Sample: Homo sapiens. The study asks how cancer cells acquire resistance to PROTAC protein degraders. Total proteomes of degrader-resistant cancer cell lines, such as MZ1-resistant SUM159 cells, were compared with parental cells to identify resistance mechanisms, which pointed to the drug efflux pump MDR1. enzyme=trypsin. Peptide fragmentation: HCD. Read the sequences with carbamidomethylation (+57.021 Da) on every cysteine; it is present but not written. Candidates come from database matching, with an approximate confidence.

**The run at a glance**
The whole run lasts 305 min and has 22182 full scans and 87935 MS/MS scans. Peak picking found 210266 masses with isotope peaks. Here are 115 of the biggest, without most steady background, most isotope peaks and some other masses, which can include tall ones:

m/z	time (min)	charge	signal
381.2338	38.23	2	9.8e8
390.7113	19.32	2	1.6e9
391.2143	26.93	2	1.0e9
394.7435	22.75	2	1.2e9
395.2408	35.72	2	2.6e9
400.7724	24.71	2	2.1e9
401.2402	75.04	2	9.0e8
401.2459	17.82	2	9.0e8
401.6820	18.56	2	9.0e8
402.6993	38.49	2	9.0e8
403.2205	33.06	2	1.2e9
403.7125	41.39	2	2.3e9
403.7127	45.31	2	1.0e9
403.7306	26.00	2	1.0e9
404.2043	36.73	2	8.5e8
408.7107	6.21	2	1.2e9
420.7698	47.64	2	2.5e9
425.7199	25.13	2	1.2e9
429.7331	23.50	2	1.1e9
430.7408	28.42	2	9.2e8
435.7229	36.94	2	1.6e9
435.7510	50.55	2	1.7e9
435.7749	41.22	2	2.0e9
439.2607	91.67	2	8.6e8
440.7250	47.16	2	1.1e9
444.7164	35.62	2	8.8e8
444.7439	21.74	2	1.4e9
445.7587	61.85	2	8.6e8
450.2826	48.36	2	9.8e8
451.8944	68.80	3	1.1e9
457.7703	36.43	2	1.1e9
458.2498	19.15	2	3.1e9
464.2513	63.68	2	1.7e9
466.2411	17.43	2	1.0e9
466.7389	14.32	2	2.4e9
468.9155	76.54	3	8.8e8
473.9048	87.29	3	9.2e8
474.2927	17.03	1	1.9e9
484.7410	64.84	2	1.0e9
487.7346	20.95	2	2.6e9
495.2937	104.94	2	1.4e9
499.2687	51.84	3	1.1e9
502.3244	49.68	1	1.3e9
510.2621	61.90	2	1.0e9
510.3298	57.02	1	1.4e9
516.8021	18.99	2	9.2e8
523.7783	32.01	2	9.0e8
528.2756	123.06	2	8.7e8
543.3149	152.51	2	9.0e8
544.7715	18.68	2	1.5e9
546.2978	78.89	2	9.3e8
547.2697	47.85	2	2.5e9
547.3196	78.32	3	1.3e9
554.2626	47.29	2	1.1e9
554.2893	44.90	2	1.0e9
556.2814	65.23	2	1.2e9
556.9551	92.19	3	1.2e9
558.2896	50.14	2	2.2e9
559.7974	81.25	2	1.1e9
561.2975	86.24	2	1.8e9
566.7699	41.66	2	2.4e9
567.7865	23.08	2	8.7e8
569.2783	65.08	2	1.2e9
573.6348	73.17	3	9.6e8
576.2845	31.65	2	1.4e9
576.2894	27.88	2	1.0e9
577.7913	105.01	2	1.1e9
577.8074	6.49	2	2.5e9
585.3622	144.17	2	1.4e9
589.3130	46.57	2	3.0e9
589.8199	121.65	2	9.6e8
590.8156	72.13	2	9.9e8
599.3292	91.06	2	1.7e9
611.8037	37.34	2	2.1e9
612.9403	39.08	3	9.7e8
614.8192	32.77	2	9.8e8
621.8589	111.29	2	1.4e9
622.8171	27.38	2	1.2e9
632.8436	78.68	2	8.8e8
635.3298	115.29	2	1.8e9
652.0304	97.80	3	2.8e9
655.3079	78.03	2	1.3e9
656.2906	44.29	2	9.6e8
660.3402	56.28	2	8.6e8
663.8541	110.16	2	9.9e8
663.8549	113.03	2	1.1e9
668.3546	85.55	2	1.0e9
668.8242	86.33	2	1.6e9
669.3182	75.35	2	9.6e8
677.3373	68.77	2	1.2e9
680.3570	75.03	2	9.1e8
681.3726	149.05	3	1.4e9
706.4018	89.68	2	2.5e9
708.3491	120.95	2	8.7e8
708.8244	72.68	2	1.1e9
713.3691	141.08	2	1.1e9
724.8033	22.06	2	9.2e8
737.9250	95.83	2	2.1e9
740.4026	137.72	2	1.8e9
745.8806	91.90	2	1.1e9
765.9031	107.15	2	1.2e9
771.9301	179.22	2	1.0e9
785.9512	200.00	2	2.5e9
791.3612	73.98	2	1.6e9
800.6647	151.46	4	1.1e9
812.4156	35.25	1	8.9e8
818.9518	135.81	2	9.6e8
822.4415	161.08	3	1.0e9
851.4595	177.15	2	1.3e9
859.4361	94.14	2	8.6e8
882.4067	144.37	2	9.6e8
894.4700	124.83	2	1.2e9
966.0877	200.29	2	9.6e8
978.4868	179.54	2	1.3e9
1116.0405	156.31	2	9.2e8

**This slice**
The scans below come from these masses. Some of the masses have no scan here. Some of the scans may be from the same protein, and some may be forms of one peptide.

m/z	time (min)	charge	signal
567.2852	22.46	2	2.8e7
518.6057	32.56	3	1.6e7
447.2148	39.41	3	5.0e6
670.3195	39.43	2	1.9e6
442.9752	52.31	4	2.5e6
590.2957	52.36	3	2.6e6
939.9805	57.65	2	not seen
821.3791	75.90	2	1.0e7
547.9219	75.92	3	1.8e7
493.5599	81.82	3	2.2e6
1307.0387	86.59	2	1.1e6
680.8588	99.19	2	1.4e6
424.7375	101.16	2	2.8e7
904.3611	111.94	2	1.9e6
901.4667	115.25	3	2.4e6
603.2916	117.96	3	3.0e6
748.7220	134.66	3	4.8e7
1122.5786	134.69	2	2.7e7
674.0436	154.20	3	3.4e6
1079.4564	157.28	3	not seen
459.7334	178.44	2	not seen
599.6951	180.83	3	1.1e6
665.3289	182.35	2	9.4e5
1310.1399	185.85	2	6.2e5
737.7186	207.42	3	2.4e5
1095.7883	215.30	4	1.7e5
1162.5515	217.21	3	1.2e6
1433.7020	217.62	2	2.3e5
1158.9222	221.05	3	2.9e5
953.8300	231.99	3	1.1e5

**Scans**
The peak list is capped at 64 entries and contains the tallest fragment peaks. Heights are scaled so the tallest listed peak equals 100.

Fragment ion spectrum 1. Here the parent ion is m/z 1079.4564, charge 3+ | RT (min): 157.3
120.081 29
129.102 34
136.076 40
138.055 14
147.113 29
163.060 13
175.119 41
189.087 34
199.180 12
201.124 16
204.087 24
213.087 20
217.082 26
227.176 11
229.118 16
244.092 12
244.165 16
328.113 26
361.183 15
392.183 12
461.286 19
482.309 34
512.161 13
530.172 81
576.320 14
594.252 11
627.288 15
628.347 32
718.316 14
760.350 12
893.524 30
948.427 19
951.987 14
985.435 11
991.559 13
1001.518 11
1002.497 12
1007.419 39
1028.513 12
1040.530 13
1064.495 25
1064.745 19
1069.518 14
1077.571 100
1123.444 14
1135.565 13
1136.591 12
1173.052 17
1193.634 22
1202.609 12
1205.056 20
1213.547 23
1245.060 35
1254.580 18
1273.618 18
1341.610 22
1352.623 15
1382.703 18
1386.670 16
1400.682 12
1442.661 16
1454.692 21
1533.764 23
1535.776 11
Identified fragments: y1 +K at 147.113 | y3 +WK at 461.286 | y4 +D at 576.320 | y9 at 1135.565 | y11 +GC at 1352.623 | y16++ at 948.427 | y21++ at 1245.060 | b2 +SE at 217.082 | y1-H2O at 129.102 | a2 at 189.087 | immonium F at 120.081
Call: SEPDDSDPFSFDGPEIM(+15.99)GCTGCQIDWKK picked at isotope +2, fairly confident, 90%
From: Nucleosome assembly protein 1-like 1 (NAP1L1, P55209)

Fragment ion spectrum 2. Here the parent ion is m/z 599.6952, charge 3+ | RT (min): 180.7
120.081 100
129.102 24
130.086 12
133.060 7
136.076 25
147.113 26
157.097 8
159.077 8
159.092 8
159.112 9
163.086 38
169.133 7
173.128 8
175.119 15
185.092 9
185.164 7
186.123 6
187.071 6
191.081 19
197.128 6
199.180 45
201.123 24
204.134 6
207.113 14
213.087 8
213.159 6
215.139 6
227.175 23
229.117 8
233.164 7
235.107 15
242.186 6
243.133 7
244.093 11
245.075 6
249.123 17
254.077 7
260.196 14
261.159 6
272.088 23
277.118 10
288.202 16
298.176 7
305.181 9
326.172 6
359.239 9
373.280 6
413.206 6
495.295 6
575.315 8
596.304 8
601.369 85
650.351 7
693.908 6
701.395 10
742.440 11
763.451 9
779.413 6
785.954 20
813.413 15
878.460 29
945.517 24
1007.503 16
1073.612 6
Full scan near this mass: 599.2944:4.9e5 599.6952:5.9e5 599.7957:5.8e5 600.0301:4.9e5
Identified fragments: y1 +K at 147.113 | y2 +G at 204.134 | y3 +T at 305.181 | y6 +PLW at 701.395 | y8 +PF at 945.517 | y9 +K at 1073.612 | y12++ +SIL at 693.908 | y13++ +P at 742.440 | y13+++ at 495.295 | y14++ +S at 785.954 | b2 +LL at 227.175 | y1-H2O at 129.102 | y1-NH3 at 130.086 | y2-H2O at 186.123 | a2 at 199.180 | int(LSP) at 298.176 | immonium F at 120.081 | immonium W at 159.092
Call: LLSPSILKPFPLWTGK, confident, 99%
From: DNA-directed RNA polymerase I subunit RPA1 (POLR1A, O95602)

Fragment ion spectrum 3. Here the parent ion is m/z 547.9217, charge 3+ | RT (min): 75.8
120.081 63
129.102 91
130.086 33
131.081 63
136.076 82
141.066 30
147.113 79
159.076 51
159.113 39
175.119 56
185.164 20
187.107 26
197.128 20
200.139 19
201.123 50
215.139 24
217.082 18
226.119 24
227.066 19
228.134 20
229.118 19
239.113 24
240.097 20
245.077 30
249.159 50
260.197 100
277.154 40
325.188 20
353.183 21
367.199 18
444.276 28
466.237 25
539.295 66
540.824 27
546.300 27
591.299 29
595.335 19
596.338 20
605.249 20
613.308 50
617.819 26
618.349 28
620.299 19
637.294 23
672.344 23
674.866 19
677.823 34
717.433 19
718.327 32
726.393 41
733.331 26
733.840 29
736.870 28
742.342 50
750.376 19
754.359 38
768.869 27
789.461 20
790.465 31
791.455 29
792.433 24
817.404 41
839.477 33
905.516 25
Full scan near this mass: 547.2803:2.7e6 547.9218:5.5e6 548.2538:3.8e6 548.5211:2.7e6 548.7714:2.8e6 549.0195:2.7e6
Identified fragments: y1 +K at 147.113 | y2 +L at 260.197 | y5 +SED at 591.299 | y6 +Y at 754.359 | y11++ at 677.823 | y12++ +E at 742.342 | b2 +GT at 159.076 | y1-H2O at 129.102 | y1-NH3 at 130.086 | y12-H2O++ at 733.331 | b2-H2O at 141.066 | a2 at 131.081 | immonium Y at 136.076
Call: GTEDELDKYSEDLK, confident, 99%
From: Isoform 2 of Tropomyosin alpha-4 chain (TPM4, P67936-2)

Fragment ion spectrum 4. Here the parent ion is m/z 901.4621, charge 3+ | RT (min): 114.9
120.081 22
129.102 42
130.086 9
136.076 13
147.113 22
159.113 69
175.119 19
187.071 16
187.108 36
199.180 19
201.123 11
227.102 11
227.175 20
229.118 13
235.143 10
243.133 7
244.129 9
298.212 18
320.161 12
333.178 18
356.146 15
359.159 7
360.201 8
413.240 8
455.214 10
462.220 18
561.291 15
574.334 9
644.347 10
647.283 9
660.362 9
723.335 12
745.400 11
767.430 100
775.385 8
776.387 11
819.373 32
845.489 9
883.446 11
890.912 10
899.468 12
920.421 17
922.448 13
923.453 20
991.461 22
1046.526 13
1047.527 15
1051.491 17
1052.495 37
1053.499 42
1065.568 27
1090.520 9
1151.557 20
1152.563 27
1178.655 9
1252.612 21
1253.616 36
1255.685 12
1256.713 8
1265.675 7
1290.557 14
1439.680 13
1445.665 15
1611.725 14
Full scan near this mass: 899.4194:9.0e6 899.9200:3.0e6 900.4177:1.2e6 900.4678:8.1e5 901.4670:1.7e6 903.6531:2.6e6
Identified fragments: y1 +K at 147.113 | y7 at 819.373 | y8 +T at 920.421 | y9 +A at 991.461 | y10 +V at 1090.520 | y13 +PEE at 1445.665 | y13++ at 723.335 | b2 +LL at 227.175 | b3 +A at 298.212 | y1-H2O at 129.102 | y1-NH3 at 130.086 | a2 at 199.180
Call: LLALM(+15.99)AQEQKLPEEVATPTTDEEK picked at isotope +2, fairly confident, 85% / another sequence or form, doubtful, 15%
From: DNA-directed RNA polymerase I subunit RPA1 (POLR1A, O95602)

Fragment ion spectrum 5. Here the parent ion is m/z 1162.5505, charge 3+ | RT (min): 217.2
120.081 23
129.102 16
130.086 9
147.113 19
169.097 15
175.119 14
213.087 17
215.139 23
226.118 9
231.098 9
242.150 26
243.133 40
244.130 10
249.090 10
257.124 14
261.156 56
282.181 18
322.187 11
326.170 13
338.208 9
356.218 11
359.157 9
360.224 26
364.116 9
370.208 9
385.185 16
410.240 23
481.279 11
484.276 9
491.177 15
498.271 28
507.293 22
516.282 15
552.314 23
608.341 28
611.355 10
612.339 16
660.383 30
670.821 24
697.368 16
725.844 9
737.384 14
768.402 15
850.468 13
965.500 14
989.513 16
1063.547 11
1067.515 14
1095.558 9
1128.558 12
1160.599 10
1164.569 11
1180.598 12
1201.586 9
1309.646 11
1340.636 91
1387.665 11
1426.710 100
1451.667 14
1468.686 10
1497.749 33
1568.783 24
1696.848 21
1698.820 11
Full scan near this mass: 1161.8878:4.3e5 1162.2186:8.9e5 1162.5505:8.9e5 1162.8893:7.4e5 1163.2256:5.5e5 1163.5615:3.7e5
Identified fragments: y1 +K at 147.113 | y2 +N at 261.156 | y3 +V at 360.224 | y4 +F at 507.293 | y5 +T at 608.341 | y6 +E at 737.384 | y7 +L at 850.468 | y8 +D at 965.500 | y9 +Y at 1128.558 | y11 +PD at 1340.636 | y11++ at 670.821 | y12 +Q at 1468.686 | b2 +EI at 243.133 | b3 +I at 356.218 | b4 +Q at 484.276 | b5 +Q at 612.339 | b9 at 1067.515 | b10 +L at 1180.598 | b11 +E at 1309.646 | y1-H2O at 129.102 | y1-NH3 at 130.086 | y2-NH3 at 244.130 | y12-NH3 at 1451.667 | y12-H2O++ at 725.844 | b3-H2O at 338.208 | a2 at 215.139 | int(PD) at 213.087 | int(QP) at 226.118 | int(TE) at 231.098 | int(IQ) at 242.150 | int(M(+15.99)T) at 249.090 | int(QQ) at 257.124 | int(TEQ) at 359.157 | int(SEM(+15.99)) at 364.116 | int(IQQ) at 370.208 | int(PDYD) at 491.177 | immonium F at 120.081
Call: EIIQQGPDWLELSEM(+15.99)TEQPDYDLETFVNK picked at isotope +2, confident, 99%
From: Kinesin-like protein KIF2C (KIF2C, Q99661)

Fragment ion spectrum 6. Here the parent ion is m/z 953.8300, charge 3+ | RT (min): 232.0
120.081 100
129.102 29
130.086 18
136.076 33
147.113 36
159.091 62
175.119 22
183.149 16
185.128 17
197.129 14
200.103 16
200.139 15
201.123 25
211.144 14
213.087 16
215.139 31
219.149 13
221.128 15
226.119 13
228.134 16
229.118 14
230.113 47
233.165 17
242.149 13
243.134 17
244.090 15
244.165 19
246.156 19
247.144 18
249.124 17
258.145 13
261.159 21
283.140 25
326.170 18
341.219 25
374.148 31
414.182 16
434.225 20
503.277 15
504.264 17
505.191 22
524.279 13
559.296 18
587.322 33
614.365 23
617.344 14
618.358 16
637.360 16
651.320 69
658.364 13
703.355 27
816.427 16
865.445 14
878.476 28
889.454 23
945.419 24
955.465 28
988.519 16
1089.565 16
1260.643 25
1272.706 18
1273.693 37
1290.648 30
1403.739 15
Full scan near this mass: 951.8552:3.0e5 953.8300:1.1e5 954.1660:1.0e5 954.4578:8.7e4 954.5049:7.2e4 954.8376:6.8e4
Identified fragments: y1 +K at 147.113 | y5 at 651.320 | y5++ at 326.170 | y7 +TL at 865.445 | b2 +FL at 261.159 | b4 +WG at 504.264 | b5 +I at 617.344 | y1-H2O at 129.102 | y1-NH3 at 130.086 | y5-CH4SO at 587.322 | a2 at 233.165 | immonium F at 120.081 | immonium W at 159.091
Call: FLWGIVTPLATAFGTSSSSATLPLM(+15.99)M(+15.99)K, tentative, 60% / another sequence or form, tentative, 40%
From: Neutral amino acid transporter B(0) (SLC1A5, Q15758), if the peptide is right

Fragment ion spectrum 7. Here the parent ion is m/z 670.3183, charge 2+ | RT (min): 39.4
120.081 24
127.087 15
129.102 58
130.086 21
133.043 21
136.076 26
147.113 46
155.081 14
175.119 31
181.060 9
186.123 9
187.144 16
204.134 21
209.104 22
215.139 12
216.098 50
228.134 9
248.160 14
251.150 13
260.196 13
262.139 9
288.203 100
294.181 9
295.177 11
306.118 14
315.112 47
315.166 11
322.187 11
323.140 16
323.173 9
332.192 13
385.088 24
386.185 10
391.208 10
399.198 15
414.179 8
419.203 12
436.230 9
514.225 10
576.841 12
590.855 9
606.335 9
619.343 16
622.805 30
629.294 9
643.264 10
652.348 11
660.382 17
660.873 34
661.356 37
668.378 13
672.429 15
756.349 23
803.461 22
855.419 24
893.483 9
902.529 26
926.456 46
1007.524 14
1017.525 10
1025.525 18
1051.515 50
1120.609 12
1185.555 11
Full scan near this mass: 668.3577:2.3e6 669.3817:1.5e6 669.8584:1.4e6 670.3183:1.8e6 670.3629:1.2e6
Identified fragments: y1 +K at 147.113 | y2 +D at 262.139 | y3 +H at 399.198 | y4 +D at 514.225 | y5 +E at 643.264 | y6 +L at 756.349 | y7 +V at 855.419 | y8 +A at 926.456 | y9 +V at 1025.525 | y10 +C at 1185.555 | b2 +GP at 155.081 | b3 +C at 315.112 | b4 +V at 414.179 | y1-H2O at 129.102 | y1-NH3 at 130.086 | a2 at 127.087 | a4 at 386.185 | immonium C(cam) at 133.043
Call: GPCVAVLEDHDK, confident, 99%
From: MTOR-associated protein MEAK7 (MEAK7, Q6P9B6)

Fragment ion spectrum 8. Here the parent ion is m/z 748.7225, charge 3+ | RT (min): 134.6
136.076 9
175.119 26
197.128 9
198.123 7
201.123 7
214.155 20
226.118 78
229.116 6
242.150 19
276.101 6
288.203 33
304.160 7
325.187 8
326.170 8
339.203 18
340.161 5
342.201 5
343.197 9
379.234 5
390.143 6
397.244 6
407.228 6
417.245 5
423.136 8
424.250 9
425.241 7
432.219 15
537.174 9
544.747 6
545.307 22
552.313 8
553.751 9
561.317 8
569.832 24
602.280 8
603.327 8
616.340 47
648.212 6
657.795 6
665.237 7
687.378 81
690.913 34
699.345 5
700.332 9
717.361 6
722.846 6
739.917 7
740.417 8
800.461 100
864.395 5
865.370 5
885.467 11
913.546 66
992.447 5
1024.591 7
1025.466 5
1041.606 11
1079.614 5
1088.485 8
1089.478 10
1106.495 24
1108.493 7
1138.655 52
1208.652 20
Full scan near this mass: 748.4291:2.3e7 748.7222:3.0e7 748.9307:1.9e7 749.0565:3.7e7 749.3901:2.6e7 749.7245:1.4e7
Identified fragments: y1 +R at 175.119 | y2 +E at 304.160 | y3 +Q at 432.219 | y4 +L at 545.307 | y5 +A at 616.340 | y6 +A at 687.378 | y7 +L at 800.461 | y8 +I at 913.546 | y9 +Q at 1041.606 | y10 +P at 1138.655 | y10++ at 569.832 | b2 +QL at 242.150 | b3 +T at 343.197 | b6 +VQM(+15.99) at 717.361 | b7 +M(+15.99) at 864.395 | b8 +Q at 992.447 | b9 +N at 1106.495 | y10-NH3++ at 561.317 | b3-H2O at 325.187 | b3-NH3 at 326.170 | b4-H2O at 424.250 | b4-NH3 at 425.241 | b5-H2O at 552.313 | b6-H2O at 699.345 | b6-NH3 at 700.332 | b9-H2O at 1088.485 | b9-NH3 at 1089.478 | a2 at 214.155 | int(PQ-CO) at 198.123 | int(TV) at 201.123 | int(PQ) at 226.118 | int(QM(+15.99)) at 276.101 | int(PQI) at 339.203 | int(QNP) at 340.161 | int(M(+15.99)QN) at 390.143 | int(QM(+15.99)M(+15.99)) at 423.136
Call: QLTVQM(+15.99)M(+15.99)QNPQILAALQER, confident, 99%
From: Nucleosome assembly protein 1-like 1 (NAP1L1, P55209)
Probably mixed in: DILLRPELEELR, charge 2, m/z 748.43; its peaks: b2 at 229.116 | y2 at 288.203 | b3 at 342.201 | y3 at 417.245 | y7 at 885.467 | b9 at 1079.614 | b10 at 1208.652

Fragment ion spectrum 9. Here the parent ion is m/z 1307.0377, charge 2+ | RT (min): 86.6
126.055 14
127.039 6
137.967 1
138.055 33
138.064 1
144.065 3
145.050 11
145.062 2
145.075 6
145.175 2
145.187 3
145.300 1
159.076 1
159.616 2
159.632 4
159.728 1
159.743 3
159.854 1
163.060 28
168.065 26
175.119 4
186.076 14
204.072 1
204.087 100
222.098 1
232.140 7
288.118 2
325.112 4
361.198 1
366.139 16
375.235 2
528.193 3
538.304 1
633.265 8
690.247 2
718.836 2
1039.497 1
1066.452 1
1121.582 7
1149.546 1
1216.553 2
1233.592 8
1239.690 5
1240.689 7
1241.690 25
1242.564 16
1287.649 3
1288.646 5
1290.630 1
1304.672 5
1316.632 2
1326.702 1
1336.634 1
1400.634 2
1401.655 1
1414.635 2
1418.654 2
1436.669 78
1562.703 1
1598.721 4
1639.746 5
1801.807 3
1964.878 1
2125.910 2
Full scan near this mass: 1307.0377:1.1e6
Identified fragments: y1 +R at 175.119 | y3 +TV at 375.235 | b2 +SA at 159.076 | b3 +E at 288.118 | oxonium HexNAc fragment at 138.055 | oxonium HexNAc fragment at 144.065 | oxonium HexNAc-2H2O at 168.065 | oxonium HexNAc-H2O at 186.076 | oxonium HexNAc at 204.087 | oxonium HexHexNAc at 366.139 | oxonium Hex2HexNAc at 528.193 | Y1++ at 718.836 | Y0 at 1233.592 | Y1 at 1436.669 | Y2 at 1639.746 | Y3 at 1801.807 | Y5 at 2125.910
Call: SAEFFN(+1378.48)YTVR picked at isotope +1, fairly confident, 90%
From: Multifunctional procollagen lysine hydroxylase and glycosyltransferase LH3 (PLOD3, O60568)

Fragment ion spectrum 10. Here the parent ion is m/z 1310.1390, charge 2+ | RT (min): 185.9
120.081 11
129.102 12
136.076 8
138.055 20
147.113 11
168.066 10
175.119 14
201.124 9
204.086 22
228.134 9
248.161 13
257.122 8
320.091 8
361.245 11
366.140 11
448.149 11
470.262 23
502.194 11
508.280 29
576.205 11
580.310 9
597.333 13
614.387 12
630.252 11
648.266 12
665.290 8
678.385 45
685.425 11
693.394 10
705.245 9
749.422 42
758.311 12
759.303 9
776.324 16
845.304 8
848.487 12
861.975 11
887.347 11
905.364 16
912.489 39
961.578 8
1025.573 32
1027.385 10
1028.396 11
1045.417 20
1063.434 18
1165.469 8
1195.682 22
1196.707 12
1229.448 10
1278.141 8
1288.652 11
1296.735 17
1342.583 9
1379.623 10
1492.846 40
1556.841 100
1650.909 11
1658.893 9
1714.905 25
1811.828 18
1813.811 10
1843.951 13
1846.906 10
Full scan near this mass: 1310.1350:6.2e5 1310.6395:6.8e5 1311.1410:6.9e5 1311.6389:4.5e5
Identified fragments: y1 +K at 147.113 | y2 +T at 248.161 | y3 +L at 361.245 | y4 +M(+15.99) at 508.280 | y6 +GI at 678.385 | y7 +A at 749.422 | y8 +Y at 912.489 | y9 +L at 1025.573 | y11 +GI at 1195.682 | y12 +T at 1296.735 | y14 +PY at 1556.841 | y16 +GT at 1714.905 | y17 +E at 1843.951 | b2 +TV at 201.124 | b6 at 648.266 | b7 +Q at 776.324 | b8 +E at 905.364 | b10 +GT at 1063.434 | y1-H2O at 129.102 | y6-CH4SO at 614.387 | y7-CH4SO at 685.425 | y8-CH4SO at 848.487 | y9-CH4SO at 961.578 | y14-CH4SO at 1492.846 | y16-CH4SO at 1650.909 | b5-H2O at 502.194 | b6-H2O at 630.252 | b7-H2O at 758.311 | b7-NH3 at 759.303 | b10-H2O at 1045.417 | prec-CH4SO++ at 1278.141 | int(QQ) at 257.122 | int(DGM(+15.99)) at 320.091 | int(DGM(+15.99)Q) at 448.149 | immonium Y at 136.076
Call: TVDGM(+15.99)QQEGTPYTGILYAGIM(+15.99)LTK, confident, 99%
From: Trifunctional purine biosynthetic protein adenosine-3 (GART, P22102)

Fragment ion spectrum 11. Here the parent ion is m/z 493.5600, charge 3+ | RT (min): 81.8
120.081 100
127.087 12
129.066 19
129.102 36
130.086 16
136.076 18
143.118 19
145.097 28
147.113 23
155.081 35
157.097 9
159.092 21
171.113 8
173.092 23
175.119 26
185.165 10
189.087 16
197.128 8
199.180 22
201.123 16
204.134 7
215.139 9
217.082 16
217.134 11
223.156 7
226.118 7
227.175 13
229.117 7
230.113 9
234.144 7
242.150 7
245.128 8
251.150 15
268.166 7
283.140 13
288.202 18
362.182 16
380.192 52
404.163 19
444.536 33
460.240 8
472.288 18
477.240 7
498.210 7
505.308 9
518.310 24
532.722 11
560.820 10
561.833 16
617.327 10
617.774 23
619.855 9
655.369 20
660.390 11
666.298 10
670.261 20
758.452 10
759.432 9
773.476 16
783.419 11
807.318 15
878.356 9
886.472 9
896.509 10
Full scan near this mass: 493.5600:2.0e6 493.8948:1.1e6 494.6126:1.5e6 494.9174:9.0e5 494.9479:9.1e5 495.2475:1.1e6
Identified fragments: y1 +R at 175.119 | y3 +YC at 498.210 | y5 +GD at 670.261 | y6 +H at 807.318 | y6++ at 404.163 | y7 +A at 878.356 | y8++ +W at 532.722 | y10++ +GI at 617.774 | y11++ +P at 666.298 | y11+++ at 444.536 | b2 +FP at 245.128 | a2 at 217.134 | int(PGI) at 268.166 | immonium F at 120.081 | immonium Y at 136.076 | immonium W at 159.092
Call: FPGIWAHGDYCR, confident, 99%
From: Acetoacetyl-CoA synthetase (AACS, Q86V21)

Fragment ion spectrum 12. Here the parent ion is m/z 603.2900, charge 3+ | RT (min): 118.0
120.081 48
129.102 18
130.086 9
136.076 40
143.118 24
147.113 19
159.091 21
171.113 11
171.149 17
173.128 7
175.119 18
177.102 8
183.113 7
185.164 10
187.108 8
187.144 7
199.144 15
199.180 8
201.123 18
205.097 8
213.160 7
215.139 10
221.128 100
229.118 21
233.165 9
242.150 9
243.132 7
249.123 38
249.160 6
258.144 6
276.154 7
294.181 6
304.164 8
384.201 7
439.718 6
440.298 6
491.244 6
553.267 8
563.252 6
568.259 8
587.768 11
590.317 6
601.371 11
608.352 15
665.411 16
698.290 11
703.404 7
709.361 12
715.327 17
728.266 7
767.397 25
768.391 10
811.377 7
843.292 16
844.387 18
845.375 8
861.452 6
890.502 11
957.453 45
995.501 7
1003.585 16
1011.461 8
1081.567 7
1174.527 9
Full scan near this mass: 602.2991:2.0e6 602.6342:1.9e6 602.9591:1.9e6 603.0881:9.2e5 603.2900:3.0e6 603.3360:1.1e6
Identified fragments: y1 +R at 175.119 | y5 at 728.266 | y6 +D at 843.292 | b4 at 440.298 | b6 +PQ at 665.411 | immonium Y at 136.076 | immonium W at 159.091
Call: RLLGPQWLDYDCDR picked at isotope +1, leaning, 75% / another sequence or form, doubtful, 25%
From: MTOR-associated protein MEAK7 (MEAK7, Q6P9B6), if the peptide is right

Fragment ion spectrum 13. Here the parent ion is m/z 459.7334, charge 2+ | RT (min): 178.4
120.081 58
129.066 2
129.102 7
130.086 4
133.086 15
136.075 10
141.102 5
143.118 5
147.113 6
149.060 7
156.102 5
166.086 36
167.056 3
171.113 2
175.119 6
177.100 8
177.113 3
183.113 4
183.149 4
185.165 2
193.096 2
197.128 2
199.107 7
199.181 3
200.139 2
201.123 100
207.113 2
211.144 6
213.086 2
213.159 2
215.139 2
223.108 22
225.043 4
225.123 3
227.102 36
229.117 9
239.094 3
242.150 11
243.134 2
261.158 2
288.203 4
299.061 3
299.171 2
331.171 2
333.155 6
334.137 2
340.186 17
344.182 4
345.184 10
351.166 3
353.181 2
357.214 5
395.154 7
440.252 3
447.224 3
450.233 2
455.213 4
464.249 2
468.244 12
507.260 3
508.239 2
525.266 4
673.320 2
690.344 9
Identified fragments: y1 +F at 166.086 | y2 +G at 223.108 | y3 +Q at 351.166 | y4 +L at 464.249 | y6 +PE at 690.344 | b2 +DI at 229.117 | b4 +PE at 455.213 | y3-H2O at 333.155 | y3-NH3 at 334.137 | y4-NH3 at 447.224 | y6-NH3 at 673.320 | a2 at 201.123 | int(IP-CO) at 183.149 | int(PE-CO) at 199.107 | int(IP) at 211.144 | int(EL-CO) at 215.139 | int(EL-H2O) at 225.123 | int(PE) at 227.102 | int(LQ) at 242.150 | int(EL) at 243.134 | int(LQG) at 299.171 | int(IPE) at 340.186 | int(PELQ) at 468.244 | int(PELQG) at 525.266 | immonium F at 120.081
Call: DIPELQGF, confident, 99%
From: Acetoacetyl-CoA synthetase (AACS, Q86V21)

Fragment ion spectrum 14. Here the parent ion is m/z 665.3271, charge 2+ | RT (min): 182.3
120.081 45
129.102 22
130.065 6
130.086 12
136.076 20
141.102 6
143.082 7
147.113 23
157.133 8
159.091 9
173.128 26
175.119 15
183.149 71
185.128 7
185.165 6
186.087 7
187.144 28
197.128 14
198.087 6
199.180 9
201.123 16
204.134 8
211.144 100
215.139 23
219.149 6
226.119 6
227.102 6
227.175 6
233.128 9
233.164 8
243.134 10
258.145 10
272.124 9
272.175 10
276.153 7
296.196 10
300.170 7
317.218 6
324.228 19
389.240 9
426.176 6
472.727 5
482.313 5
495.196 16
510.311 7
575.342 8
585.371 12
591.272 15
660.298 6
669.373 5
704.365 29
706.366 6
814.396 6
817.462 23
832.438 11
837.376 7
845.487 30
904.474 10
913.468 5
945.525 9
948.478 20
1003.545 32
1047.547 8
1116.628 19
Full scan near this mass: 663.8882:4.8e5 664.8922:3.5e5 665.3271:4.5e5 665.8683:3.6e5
Identified fragments: y1 +R at 175.119 | y5 at 591.272 | y6 +I at 704.365 | y8 +SL at 904.474 | b3 +(-17.03)-QWQ at 426.176 | b4-H2O at 495.196 | immonium W at 159.091
Call: (-17.03)-QWQSLIEESAR, leaning, 80% / LRWYSCM(+15.99)LGK, doubtful, 10%
More than one sequence is compatible with the scan.
From: Serine/threonine-protein kinase PAK 4 (PAK4, O96013), if the peptide is right

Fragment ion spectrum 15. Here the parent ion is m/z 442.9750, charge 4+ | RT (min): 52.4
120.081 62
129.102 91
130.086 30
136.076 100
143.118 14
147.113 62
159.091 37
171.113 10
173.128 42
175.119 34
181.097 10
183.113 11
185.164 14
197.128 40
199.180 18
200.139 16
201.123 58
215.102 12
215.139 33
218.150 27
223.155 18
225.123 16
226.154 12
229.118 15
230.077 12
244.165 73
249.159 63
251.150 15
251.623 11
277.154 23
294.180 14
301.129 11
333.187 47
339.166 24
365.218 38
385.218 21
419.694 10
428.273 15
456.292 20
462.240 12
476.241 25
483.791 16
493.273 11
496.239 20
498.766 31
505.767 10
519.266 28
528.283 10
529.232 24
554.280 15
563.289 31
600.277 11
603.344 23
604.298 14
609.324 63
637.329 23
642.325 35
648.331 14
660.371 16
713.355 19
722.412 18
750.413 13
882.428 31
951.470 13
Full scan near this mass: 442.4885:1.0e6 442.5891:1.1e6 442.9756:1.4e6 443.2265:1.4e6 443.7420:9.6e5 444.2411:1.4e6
Identified fragments: y1 +R at 175.119 | y3 +GT at 333.187 | y4 +W at 519.266 | b2 +LT at 215.139 | b7++ at 419.694 | b8 +L at 951.470 | b8++ at 476.241 | y4-NH3++ at 251.623 | b2-H2O at 197.128 | immonium Y at 136.076 | immonium W at 159.091
Call: LTHYHEGLPTTWGTR, fairly confident, 90%
From: Multifunctional procollagen lysine hydroxylase and glycosyltransferase LH3 (PLOD3, O60568)

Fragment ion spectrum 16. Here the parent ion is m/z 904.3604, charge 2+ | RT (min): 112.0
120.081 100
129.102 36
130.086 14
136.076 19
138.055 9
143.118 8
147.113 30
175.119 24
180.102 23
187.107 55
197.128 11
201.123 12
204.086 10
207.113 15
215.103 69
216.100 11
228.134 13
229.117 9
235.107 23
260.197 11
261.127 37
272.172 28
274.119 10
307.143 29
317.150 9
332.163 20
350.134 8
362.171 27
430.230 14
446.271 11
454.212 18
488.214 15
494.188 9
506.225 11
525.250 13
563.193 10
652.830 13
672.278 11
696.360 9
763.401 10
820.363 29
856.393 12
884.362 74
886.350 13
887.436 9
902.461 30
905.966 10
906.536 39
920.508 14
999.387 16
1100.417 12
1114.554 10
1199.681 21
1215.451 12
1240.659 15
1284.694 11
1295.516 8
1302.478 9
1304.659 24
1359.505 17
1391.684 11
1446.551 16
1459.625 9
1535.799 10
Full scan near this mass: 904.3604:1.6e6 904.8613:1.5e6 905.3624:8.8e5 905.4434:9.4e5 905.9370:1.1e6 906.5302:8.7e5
Identified fragments: y1 +K at 147.113 | y2 +C at 307.143 | y3 +F at 454.212 | y4 +A at 525.250 | y5 +M(+15.99) at 672.278 | y7 +PD at 884.362 | y8 +D at 999.387 | y12 at 1359.505 | y13 +S at 1446.551 | b2 +DV at 215.103 | b3 +F at 362.171 | b5 +SG at 506.225 | y1-H2O at 129.102 | y1-NH3 at 130.086 | y7-CH4SO at 820.363 | y12-CH4SO at 1295.516 | b5-H2O at 488.214 | a2 at 187.107 | int(FS-CO) at 207.113 | int(FS) at 235.107 | immonium F at 120.081
Call: DVFSGSDTDPDM(+15.99)AFCK, confident, 99%
From: Multifunctional procollagen lysine hydroxylase and glycosyltransferase LH3 (PLOD3, O60568)

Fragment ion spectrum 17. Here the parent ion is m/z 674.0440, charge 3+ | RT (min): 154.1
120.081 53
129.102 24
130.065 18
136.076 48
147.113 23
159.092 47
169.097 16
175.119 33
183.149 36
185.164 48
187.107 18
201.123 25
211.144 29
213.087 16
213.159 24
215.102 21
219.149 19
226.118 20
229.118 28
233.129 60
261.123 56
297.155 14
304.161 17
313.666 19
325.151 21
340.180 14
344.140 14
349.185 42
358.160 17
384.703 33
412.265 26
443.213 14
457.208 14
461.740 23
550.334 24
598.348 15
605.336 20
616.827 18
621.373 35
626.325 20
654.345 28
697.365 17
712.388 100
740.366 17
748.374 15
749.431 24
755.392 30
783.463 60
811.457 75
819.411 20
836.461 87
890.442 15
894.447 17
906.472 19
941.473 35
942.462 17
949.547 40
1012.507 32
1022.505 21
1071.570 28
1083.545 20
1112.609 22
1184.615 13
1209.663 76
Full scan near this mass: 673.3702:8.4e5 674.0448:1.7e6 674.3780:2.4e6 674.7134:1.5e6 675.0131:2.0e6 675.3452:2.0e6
Identified fragments: y1 +R at 175.119 | y4 +YVI at 550.334 | y5 +A at 621.373 | y6 +Q at 749.431 | y7 +S at 836.461 | y8 +I at 949.547 | y9 +Y at 1112.609 | y10 +P at 1209.663 | y10++ at 605.336 | b4 at 412.265 | b5 +W at 598.348 | b6 +N at 712.388 | b7 +V at 811.457 | b9 +PY at 1071.570 | b2-NH3++ at 120.081 | a7 at 783.463 | immonium Y at 136.076 | immonium W at 159.092
Call: RVGVWNVPYISQAYVIR, confident, 99%
From: Multifunctional procollagen lysine hydroxylase and glycosyltransferase LH3 (PLOD3, O60568)

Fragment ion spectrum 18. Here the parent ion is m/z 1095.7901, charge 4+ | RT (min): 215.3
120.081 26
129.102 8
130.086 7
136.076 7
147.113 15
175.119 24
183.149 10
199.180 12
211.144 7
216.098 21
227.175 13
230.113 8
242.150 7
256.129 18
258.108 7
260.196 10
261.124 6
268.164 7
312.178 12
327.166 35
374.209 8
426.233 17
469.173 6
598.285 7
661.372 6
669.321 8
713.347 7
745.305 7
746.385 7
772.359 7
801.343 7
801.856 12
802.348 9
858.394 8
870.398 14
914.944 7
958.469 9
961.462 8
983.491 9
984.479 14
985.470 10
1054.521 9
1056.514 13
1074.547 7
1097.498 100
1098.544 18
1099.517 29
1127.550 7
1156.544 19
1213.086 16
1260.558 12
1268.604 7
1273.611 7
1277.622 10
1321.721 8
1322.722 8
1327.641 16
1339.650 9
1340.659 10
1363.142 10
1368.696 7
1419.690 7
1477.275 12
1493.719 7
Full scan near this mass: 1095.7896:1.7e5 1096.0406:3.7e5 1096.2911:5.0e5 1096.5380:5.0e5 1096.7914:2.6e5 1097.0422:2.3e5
Identified fragments: y1 +R at 175.119 | y2 +H at 312.178 | y5 +CQI at 713.347 | y10 at 1260.558 | y18++ at 1099.517 | y19++ +N at 1156.544 | y20++ +L at 1213.086 | y22++ +TQ at 1327.641 | y23++ +A at 1363.142 | y24++ +L at 1419.690 | b2 +LL at 227.175 | b3 +M(+15.99) at 374.209 | b7 at 746.385 | b9 +NT at 961.462 | b10 +L at 1074.547 | y21-NH3++ at 1268.604 | a2 at 199.180 | int(SSFM(+15.99)) at 469.173 | immonium F at 120.081
Call: LLM(+15.99)SDGLNTLSSFM(+15.99)LATQLNPLVEEEQLSSNCVCQIHR, fairly confident, 90%
From: Replication protein A 70 kDa DNA-binding subunit (RPA1, P27694)

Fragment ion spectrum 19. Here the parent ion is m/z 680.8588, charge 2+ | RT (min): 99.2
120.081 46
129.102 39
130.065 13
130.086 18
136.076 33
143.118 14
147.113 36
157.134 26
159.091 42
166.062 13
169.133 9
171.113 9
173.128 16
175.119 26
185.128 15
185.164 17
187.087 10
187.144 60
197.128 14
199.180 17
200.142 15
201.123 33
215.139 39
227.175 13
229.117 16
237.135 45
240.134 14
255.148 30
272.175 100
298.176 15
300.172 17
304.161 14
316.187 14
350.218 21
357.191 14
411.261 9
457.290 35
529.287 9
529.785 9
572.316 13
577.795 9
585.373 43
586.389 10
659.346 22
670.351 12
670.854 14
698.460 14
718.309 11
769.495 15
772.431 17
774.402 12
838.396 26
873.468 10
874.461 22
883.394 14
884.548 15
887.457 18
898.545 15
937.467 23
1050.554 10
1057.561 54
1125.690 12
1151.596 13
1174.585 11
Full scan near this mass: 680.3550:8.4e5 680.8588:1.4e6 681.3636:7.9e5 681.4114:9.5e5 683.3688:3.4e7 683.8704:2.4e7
Identified fragments: y1 +R at 175.119 | y5 at 585.373 | y6 +L at 698.460 | y7 +A at 769.495 | y8 +E at 898.545 | b2 +VE at 229.117 | a2 at 201.123
Call: VESM(+15.99)EALPILSR, fairly confident, 90%
From: Calmodulin-regulated spectrin-associated protein 1 (CAMSAP1, Q5T5Y3)

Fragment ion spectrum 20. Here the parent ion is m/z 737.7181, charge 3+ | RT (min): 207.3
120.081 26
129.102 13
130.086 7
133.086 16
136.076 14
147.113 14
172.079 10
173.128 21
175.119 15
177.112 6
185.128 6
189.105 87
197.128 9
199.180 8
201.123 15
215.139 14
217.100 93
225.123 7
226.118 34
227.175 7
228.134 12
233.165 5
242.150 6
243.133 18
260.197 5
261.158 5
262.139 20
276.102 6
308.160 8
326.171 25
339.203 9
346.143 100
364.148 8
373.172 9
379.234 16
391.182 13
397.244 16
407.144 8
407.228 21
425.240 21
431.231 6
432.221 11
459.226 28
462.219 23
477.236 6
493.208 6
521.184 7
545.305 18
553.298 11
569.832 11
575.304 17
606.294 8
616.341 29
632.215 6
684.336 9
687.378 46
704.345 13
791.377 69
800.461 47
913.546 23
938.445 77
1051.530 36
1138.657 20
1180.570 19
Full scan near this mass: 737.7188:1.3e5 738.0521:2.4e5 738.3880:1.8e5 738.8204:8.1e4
Compared with scan 8, this peptide measures about 33.01 Da lighter. Shared peaks include scan 8's y3, y4, y5, y6, y7, y8, y10 and y10++. Shifted by that mass: scan 8's b6 to 684.336.
Identified fragments: y1 +R at 175.119 | y3 +QE at 432.221 | y4 +L at 545.305 | y5 +A at 616.341 | y6 +A at 687.378 | y7 +L at 800.461 | y8 +I at 913.546 | y10 +PQ at 1138.657 | y10++ at 569.832 | b2 +(-17.03)-QL at 225.123 | b3 +T at 326.171 | b4 +V at 425.240 | b5 +Q at 553.298 | b6 +M at 684.336 | b3-H2O at 308.160 | b4-H2O at 407.228 | a2 at 197.128 | a4 at 397.244 | int(PQI) at 339.203 | int(QMM(+15.99)) at 407.144 | int(MM(+15.99)QN) at 521.184
Call: (-17.03)-QLTVQMM(+15.99)QNPQILAALQER, fairly confident, 95%
From: Nucleosome assembly protein 1-like 1 (NAP1L1, P55209)

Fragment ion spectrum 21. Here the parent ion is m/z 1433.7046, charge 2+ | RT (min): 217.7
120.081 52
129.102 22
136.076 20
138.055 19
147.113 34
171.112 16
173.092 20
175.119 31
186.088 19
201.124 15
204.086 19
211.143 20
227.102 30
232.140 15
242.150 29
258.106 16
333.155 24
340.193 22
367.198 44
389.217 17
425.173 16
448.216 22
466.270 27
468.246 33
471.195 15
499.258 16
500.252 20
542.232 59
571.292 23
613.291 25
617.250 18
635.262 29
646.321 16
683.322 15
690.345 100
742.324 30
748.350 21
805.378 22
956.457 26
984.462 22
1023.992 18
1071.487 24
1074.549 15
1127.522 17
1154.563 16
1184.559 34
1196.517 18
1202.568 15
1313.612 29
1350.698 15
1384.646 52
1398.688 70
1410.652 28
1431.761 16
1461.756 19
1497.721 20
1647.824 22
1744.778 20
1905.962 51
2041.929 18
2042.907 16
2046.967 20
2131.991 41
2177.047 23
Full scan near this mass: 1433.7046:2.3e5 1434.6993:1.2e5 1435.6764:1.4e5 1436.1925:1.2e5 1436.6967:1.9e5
Identified fragments: y6 at 690.345 | y9 +RDI at 1074.549 | y11 +LY at 1350.698 | y16 at 1905.962 | b2 +AV at 171.112 | b7 at 613.291 | b20 at 2177.047 | y3-H2O at 333.155 | y20-NH3++ at 1154.563 | b14-NH3 at 1384.646 | b19-NH3 at 2046.967 | int(GGA) at 186.088 | int(PELQ) at 468.246 | immonium F at 120.081 | immonium Y at 136.076
Call: AVEQGGAFSNPETLDLYRDIPELQGF, tentative, 60% / another sequence or form, tentative, 40%
From: Acetoacetyl-CoA synthetase (AACS, Q86V21), if the peptide is right

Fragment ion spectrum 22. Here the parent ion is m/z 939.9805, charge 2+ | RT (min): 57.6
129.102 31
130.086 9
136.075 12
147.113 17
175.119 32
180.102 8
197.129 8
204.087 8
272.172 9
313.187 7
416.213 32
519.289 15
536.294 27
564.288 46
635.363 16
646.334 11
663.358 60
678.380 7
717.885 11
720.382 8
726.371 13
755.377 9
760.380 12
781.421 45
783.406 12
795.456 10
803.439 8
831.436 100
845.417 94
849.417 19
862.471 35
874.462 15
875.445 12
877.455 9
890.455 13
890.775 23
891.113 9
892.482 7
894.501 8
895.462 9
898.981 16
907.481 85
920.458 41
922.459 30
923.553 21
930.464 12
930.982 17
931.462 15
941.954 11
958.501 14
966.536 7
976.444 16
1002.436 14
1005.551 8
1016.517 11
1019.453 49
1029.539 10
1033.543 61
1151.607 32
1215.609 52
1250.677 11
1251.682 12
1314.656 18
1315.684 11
Identified fragments: y1 +R at 175.119 | y7 at 845.417 | y8 +L at 958.501 | y9 +A at 1029.539 | y11 +GE at 1215.609 | y13++ +HV at 726.371 | b3 +ALQ at 313.187 | b5 +NH at 564.288 | b6 +V at 663.358 | b7 +G at 720.382 | b8 +E at 849.417 | b9 +A at 920.458 | b10 +L at 1033.543 | y7-CH4SO at 781.421 | y8-CH4SO at 894.501 | y11-CH4SO at 1151.607 | y12-CH4SO at 1250.677 | b6-NH3 at 646.334 | b8-H2O++ at 416.213 | b10-NH3 at 1016.517 | a5 at 536.294 | a6 at 635.363 | a10 at 1005.551 | prec-CH4SO++ at 907.481 | prec-H2O++ at 930.464 | y12-CH4SO M+1 at 1251.682
Call: ALQNHVGEALPPEM(+15.99)VTR picked at isotope +1, confident, 98%
From: MTOR-associated protein MEAK7 (MEAK7, Q6P9B6)

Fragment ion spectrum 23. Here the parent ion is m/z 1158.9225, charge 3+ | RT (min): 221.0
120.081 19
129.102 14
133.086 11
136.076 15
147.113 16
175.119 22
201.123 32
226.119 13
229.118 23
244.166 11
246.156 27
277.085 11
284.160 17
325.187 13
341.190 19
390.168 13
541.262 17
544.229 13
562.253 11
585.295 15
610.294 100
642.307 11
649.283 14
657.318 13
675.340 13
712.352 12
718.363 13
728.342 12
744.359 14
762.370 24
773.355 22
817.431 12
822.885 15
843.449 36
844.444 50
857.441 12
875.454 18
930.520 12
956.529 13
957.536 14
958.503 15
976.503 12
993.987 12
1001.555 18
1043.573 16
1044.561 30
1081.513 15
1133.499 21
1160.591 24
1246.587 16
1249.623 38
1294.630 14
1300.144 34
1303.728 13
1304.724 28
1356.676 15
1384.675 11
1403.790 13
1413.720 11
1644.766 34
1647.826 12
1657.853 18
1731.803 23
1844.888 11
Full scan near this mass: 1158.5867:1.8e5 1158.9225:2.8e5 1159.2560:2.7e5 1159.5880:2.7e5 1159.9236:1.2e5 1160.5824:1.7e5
Identified fragments: y1 +K at 147.113 | y3 +HG at 341.190 | y6 +PGD at 610.294 | y7 +Y at 773.355 | y10 +SCL at 1133.499 | y11 +L at 1246.587 | y15 at 1644.766 | y15++ at 822.885 | y16 +S at 1731.803 | y17 +L at 1844.888 | y24++ at 1249.623 | y25++ +T at 1300.144 | y26++ +I at 1356.676 | b2 +VT at 201.123 | b6 at 649.283 | b7 +L at 762.370 | b8 +I at 875.454 | b9 +T at 976.503 | y1-H2O at 129.102 | b3-H2O at 284.160 | b7-H2O at 744.359 | b8-H2O at 857.441 | b9-H2O at 958.503 | int(DL) at 229.118 | int(M(+15.99)E) at 277.085 | int(M(+15.99)EL) at 390.168 | int(PISAGD) at 541.262 | immonium Y at 136.076
Call: VTTAM(+15.99)ELITPISAGDLLSPDSVLSCLYPGDHGK picked at isotope +1, fairly confident, 90%
From: THO complex subunit 5 (THOC5, Q13769)

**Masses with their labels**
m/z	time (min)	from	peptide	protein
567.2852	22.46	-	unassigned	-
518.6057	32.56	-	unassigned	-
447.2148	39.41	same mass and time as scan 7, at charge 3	GPCVAVLEDHDK	MEAK7
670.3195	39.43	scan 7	GPCVAVLEDHDK	MEAK7
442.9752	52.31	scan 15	LTHYHEGLPTTWGTR	PLOD3
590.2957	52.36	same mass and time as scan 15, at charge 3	LTHYHEGLPTTWGTR	PLOD3
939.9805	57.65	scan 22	ALQNHVGEALPPEM(+15.99)VTR picked at isotope +1	MEAK7
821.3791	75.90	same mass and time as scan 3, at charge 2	GTEDELDKYSEDLK	TPM4
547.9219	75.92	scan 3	GTEDELDKYSEDLK	TPM4
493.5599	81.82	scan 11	FPGIWAHGDYCR	AACS
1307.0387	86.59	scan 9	SAEFFN(+1378.48)YTVR picked at isotope +1	PLOD3
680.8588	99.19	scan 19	VESM(+15.99)EALPILSR	CAMSAP1
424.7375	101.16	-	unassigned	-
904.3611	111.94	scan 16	DVFSGSDTDPDM(+15.99)AFCK	PLOD3
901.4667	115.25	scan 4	LLALM(+15.99)AQEQKLPEEVATPTTDEEK picked at isotope +2	POLR1A
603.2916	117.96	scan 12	RLLGPQWLDYDCDR picked at isotope +1 (uncertain)	MEAK7, if the peptide is right
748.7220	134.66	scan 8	QLTVQM(+15.99)M(+15.99)QNPQILAALQER	NAP1L1
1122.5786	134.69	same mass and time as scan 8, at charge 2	QLTVQM(+15.99)M(+15.99)QNPQILAALQER	NAP1L1
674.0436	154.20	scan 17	RVGVWNVPYISQAYVIR	PLOD3
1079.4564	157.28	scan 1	SEPDDSDPFSFDGPEIM(+15.99)GCTGCQIDWKK picked at isotope +2	NAP1L1
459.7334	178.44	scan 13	DIPELQGF	AACS
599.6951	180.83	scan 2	LLSPSILKPFPLWTGK	POLR1A
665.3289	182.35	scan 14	(-17.03)-QWQSLIEESAR (uncertain)	PAK4, if the peptide is right
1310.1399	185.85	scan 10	TVDGM(+15.99)QQEGTPYTGILYAGIM(+15.99)LTK	GART
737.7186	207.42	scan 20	(-17.03)-QLTVQMM(+15.99)QNPQILAALQER	NAP1L1
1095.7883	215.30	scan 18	LLM(+15.99)SDGLNTLSSFM(+15.99)LATQLNPLVEEEQLSSNCVCQIHR	RPA1
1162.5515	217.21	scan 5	EIIQQGPDWLELSEM(+15.99)TEQPDYDLETFVNK picked at isotope +2	KIF2C
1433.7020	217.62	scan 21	AVEQGGAFSNPETLDLYRDIPELQGF (uncertain)	AACS, if the peptide is right
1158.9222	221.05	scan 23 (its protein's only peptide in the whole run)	VTTAM(+15.99)ELITPISAGDLLSPDSVLSCLYPGDHGK picked at isotope +1	THOC5 (rests on one peptide)
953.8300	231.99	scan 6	FLWGIVTPLATAFGTSSSSATLPLM(+15.99)M(+15.99)K (uncertain)	SLC1A5, if the peptide is right

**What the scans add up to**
- Scans 1, 8 and 20: 2 peptides of Nucleosome assembly protein 1-like 1 (NAP1L1, P55209). These scans cover residues 37-55 and 237-264 of its 391 residues.
- Scans 2 and 4: 2 peptides of DNA-directed RNA polymerase I subunit RPA1 (POLR1A, O95602). These scans cover residues 341-364 and 670-685 of its 1720 residues.
- Scans 7 and 22: 2 peptides of MTOR-associated protein MEAK7 (MEAK7, Q6P9B6). These scans cover residues 49-65 and 290-301 of its 456 residues. Scan 12 may belong here too.
- Scans 9, 15, 16 and 17: 4 peptides of Multifunctional procollagen lysine hydroxylase and glycosyltransferase LH3 (PLOD3, O60568). These scans cover residues 58-67, 452-468, 480-495 and 715-729 of its 738 residues.
- Scans 11 and 13: 2 peptides of Acetoacetyl-CoA synthetase (AACS, Q86V21). These scans cover residues 515-526 and 665-672 of its 672 residues. Scan 21 may belong here too.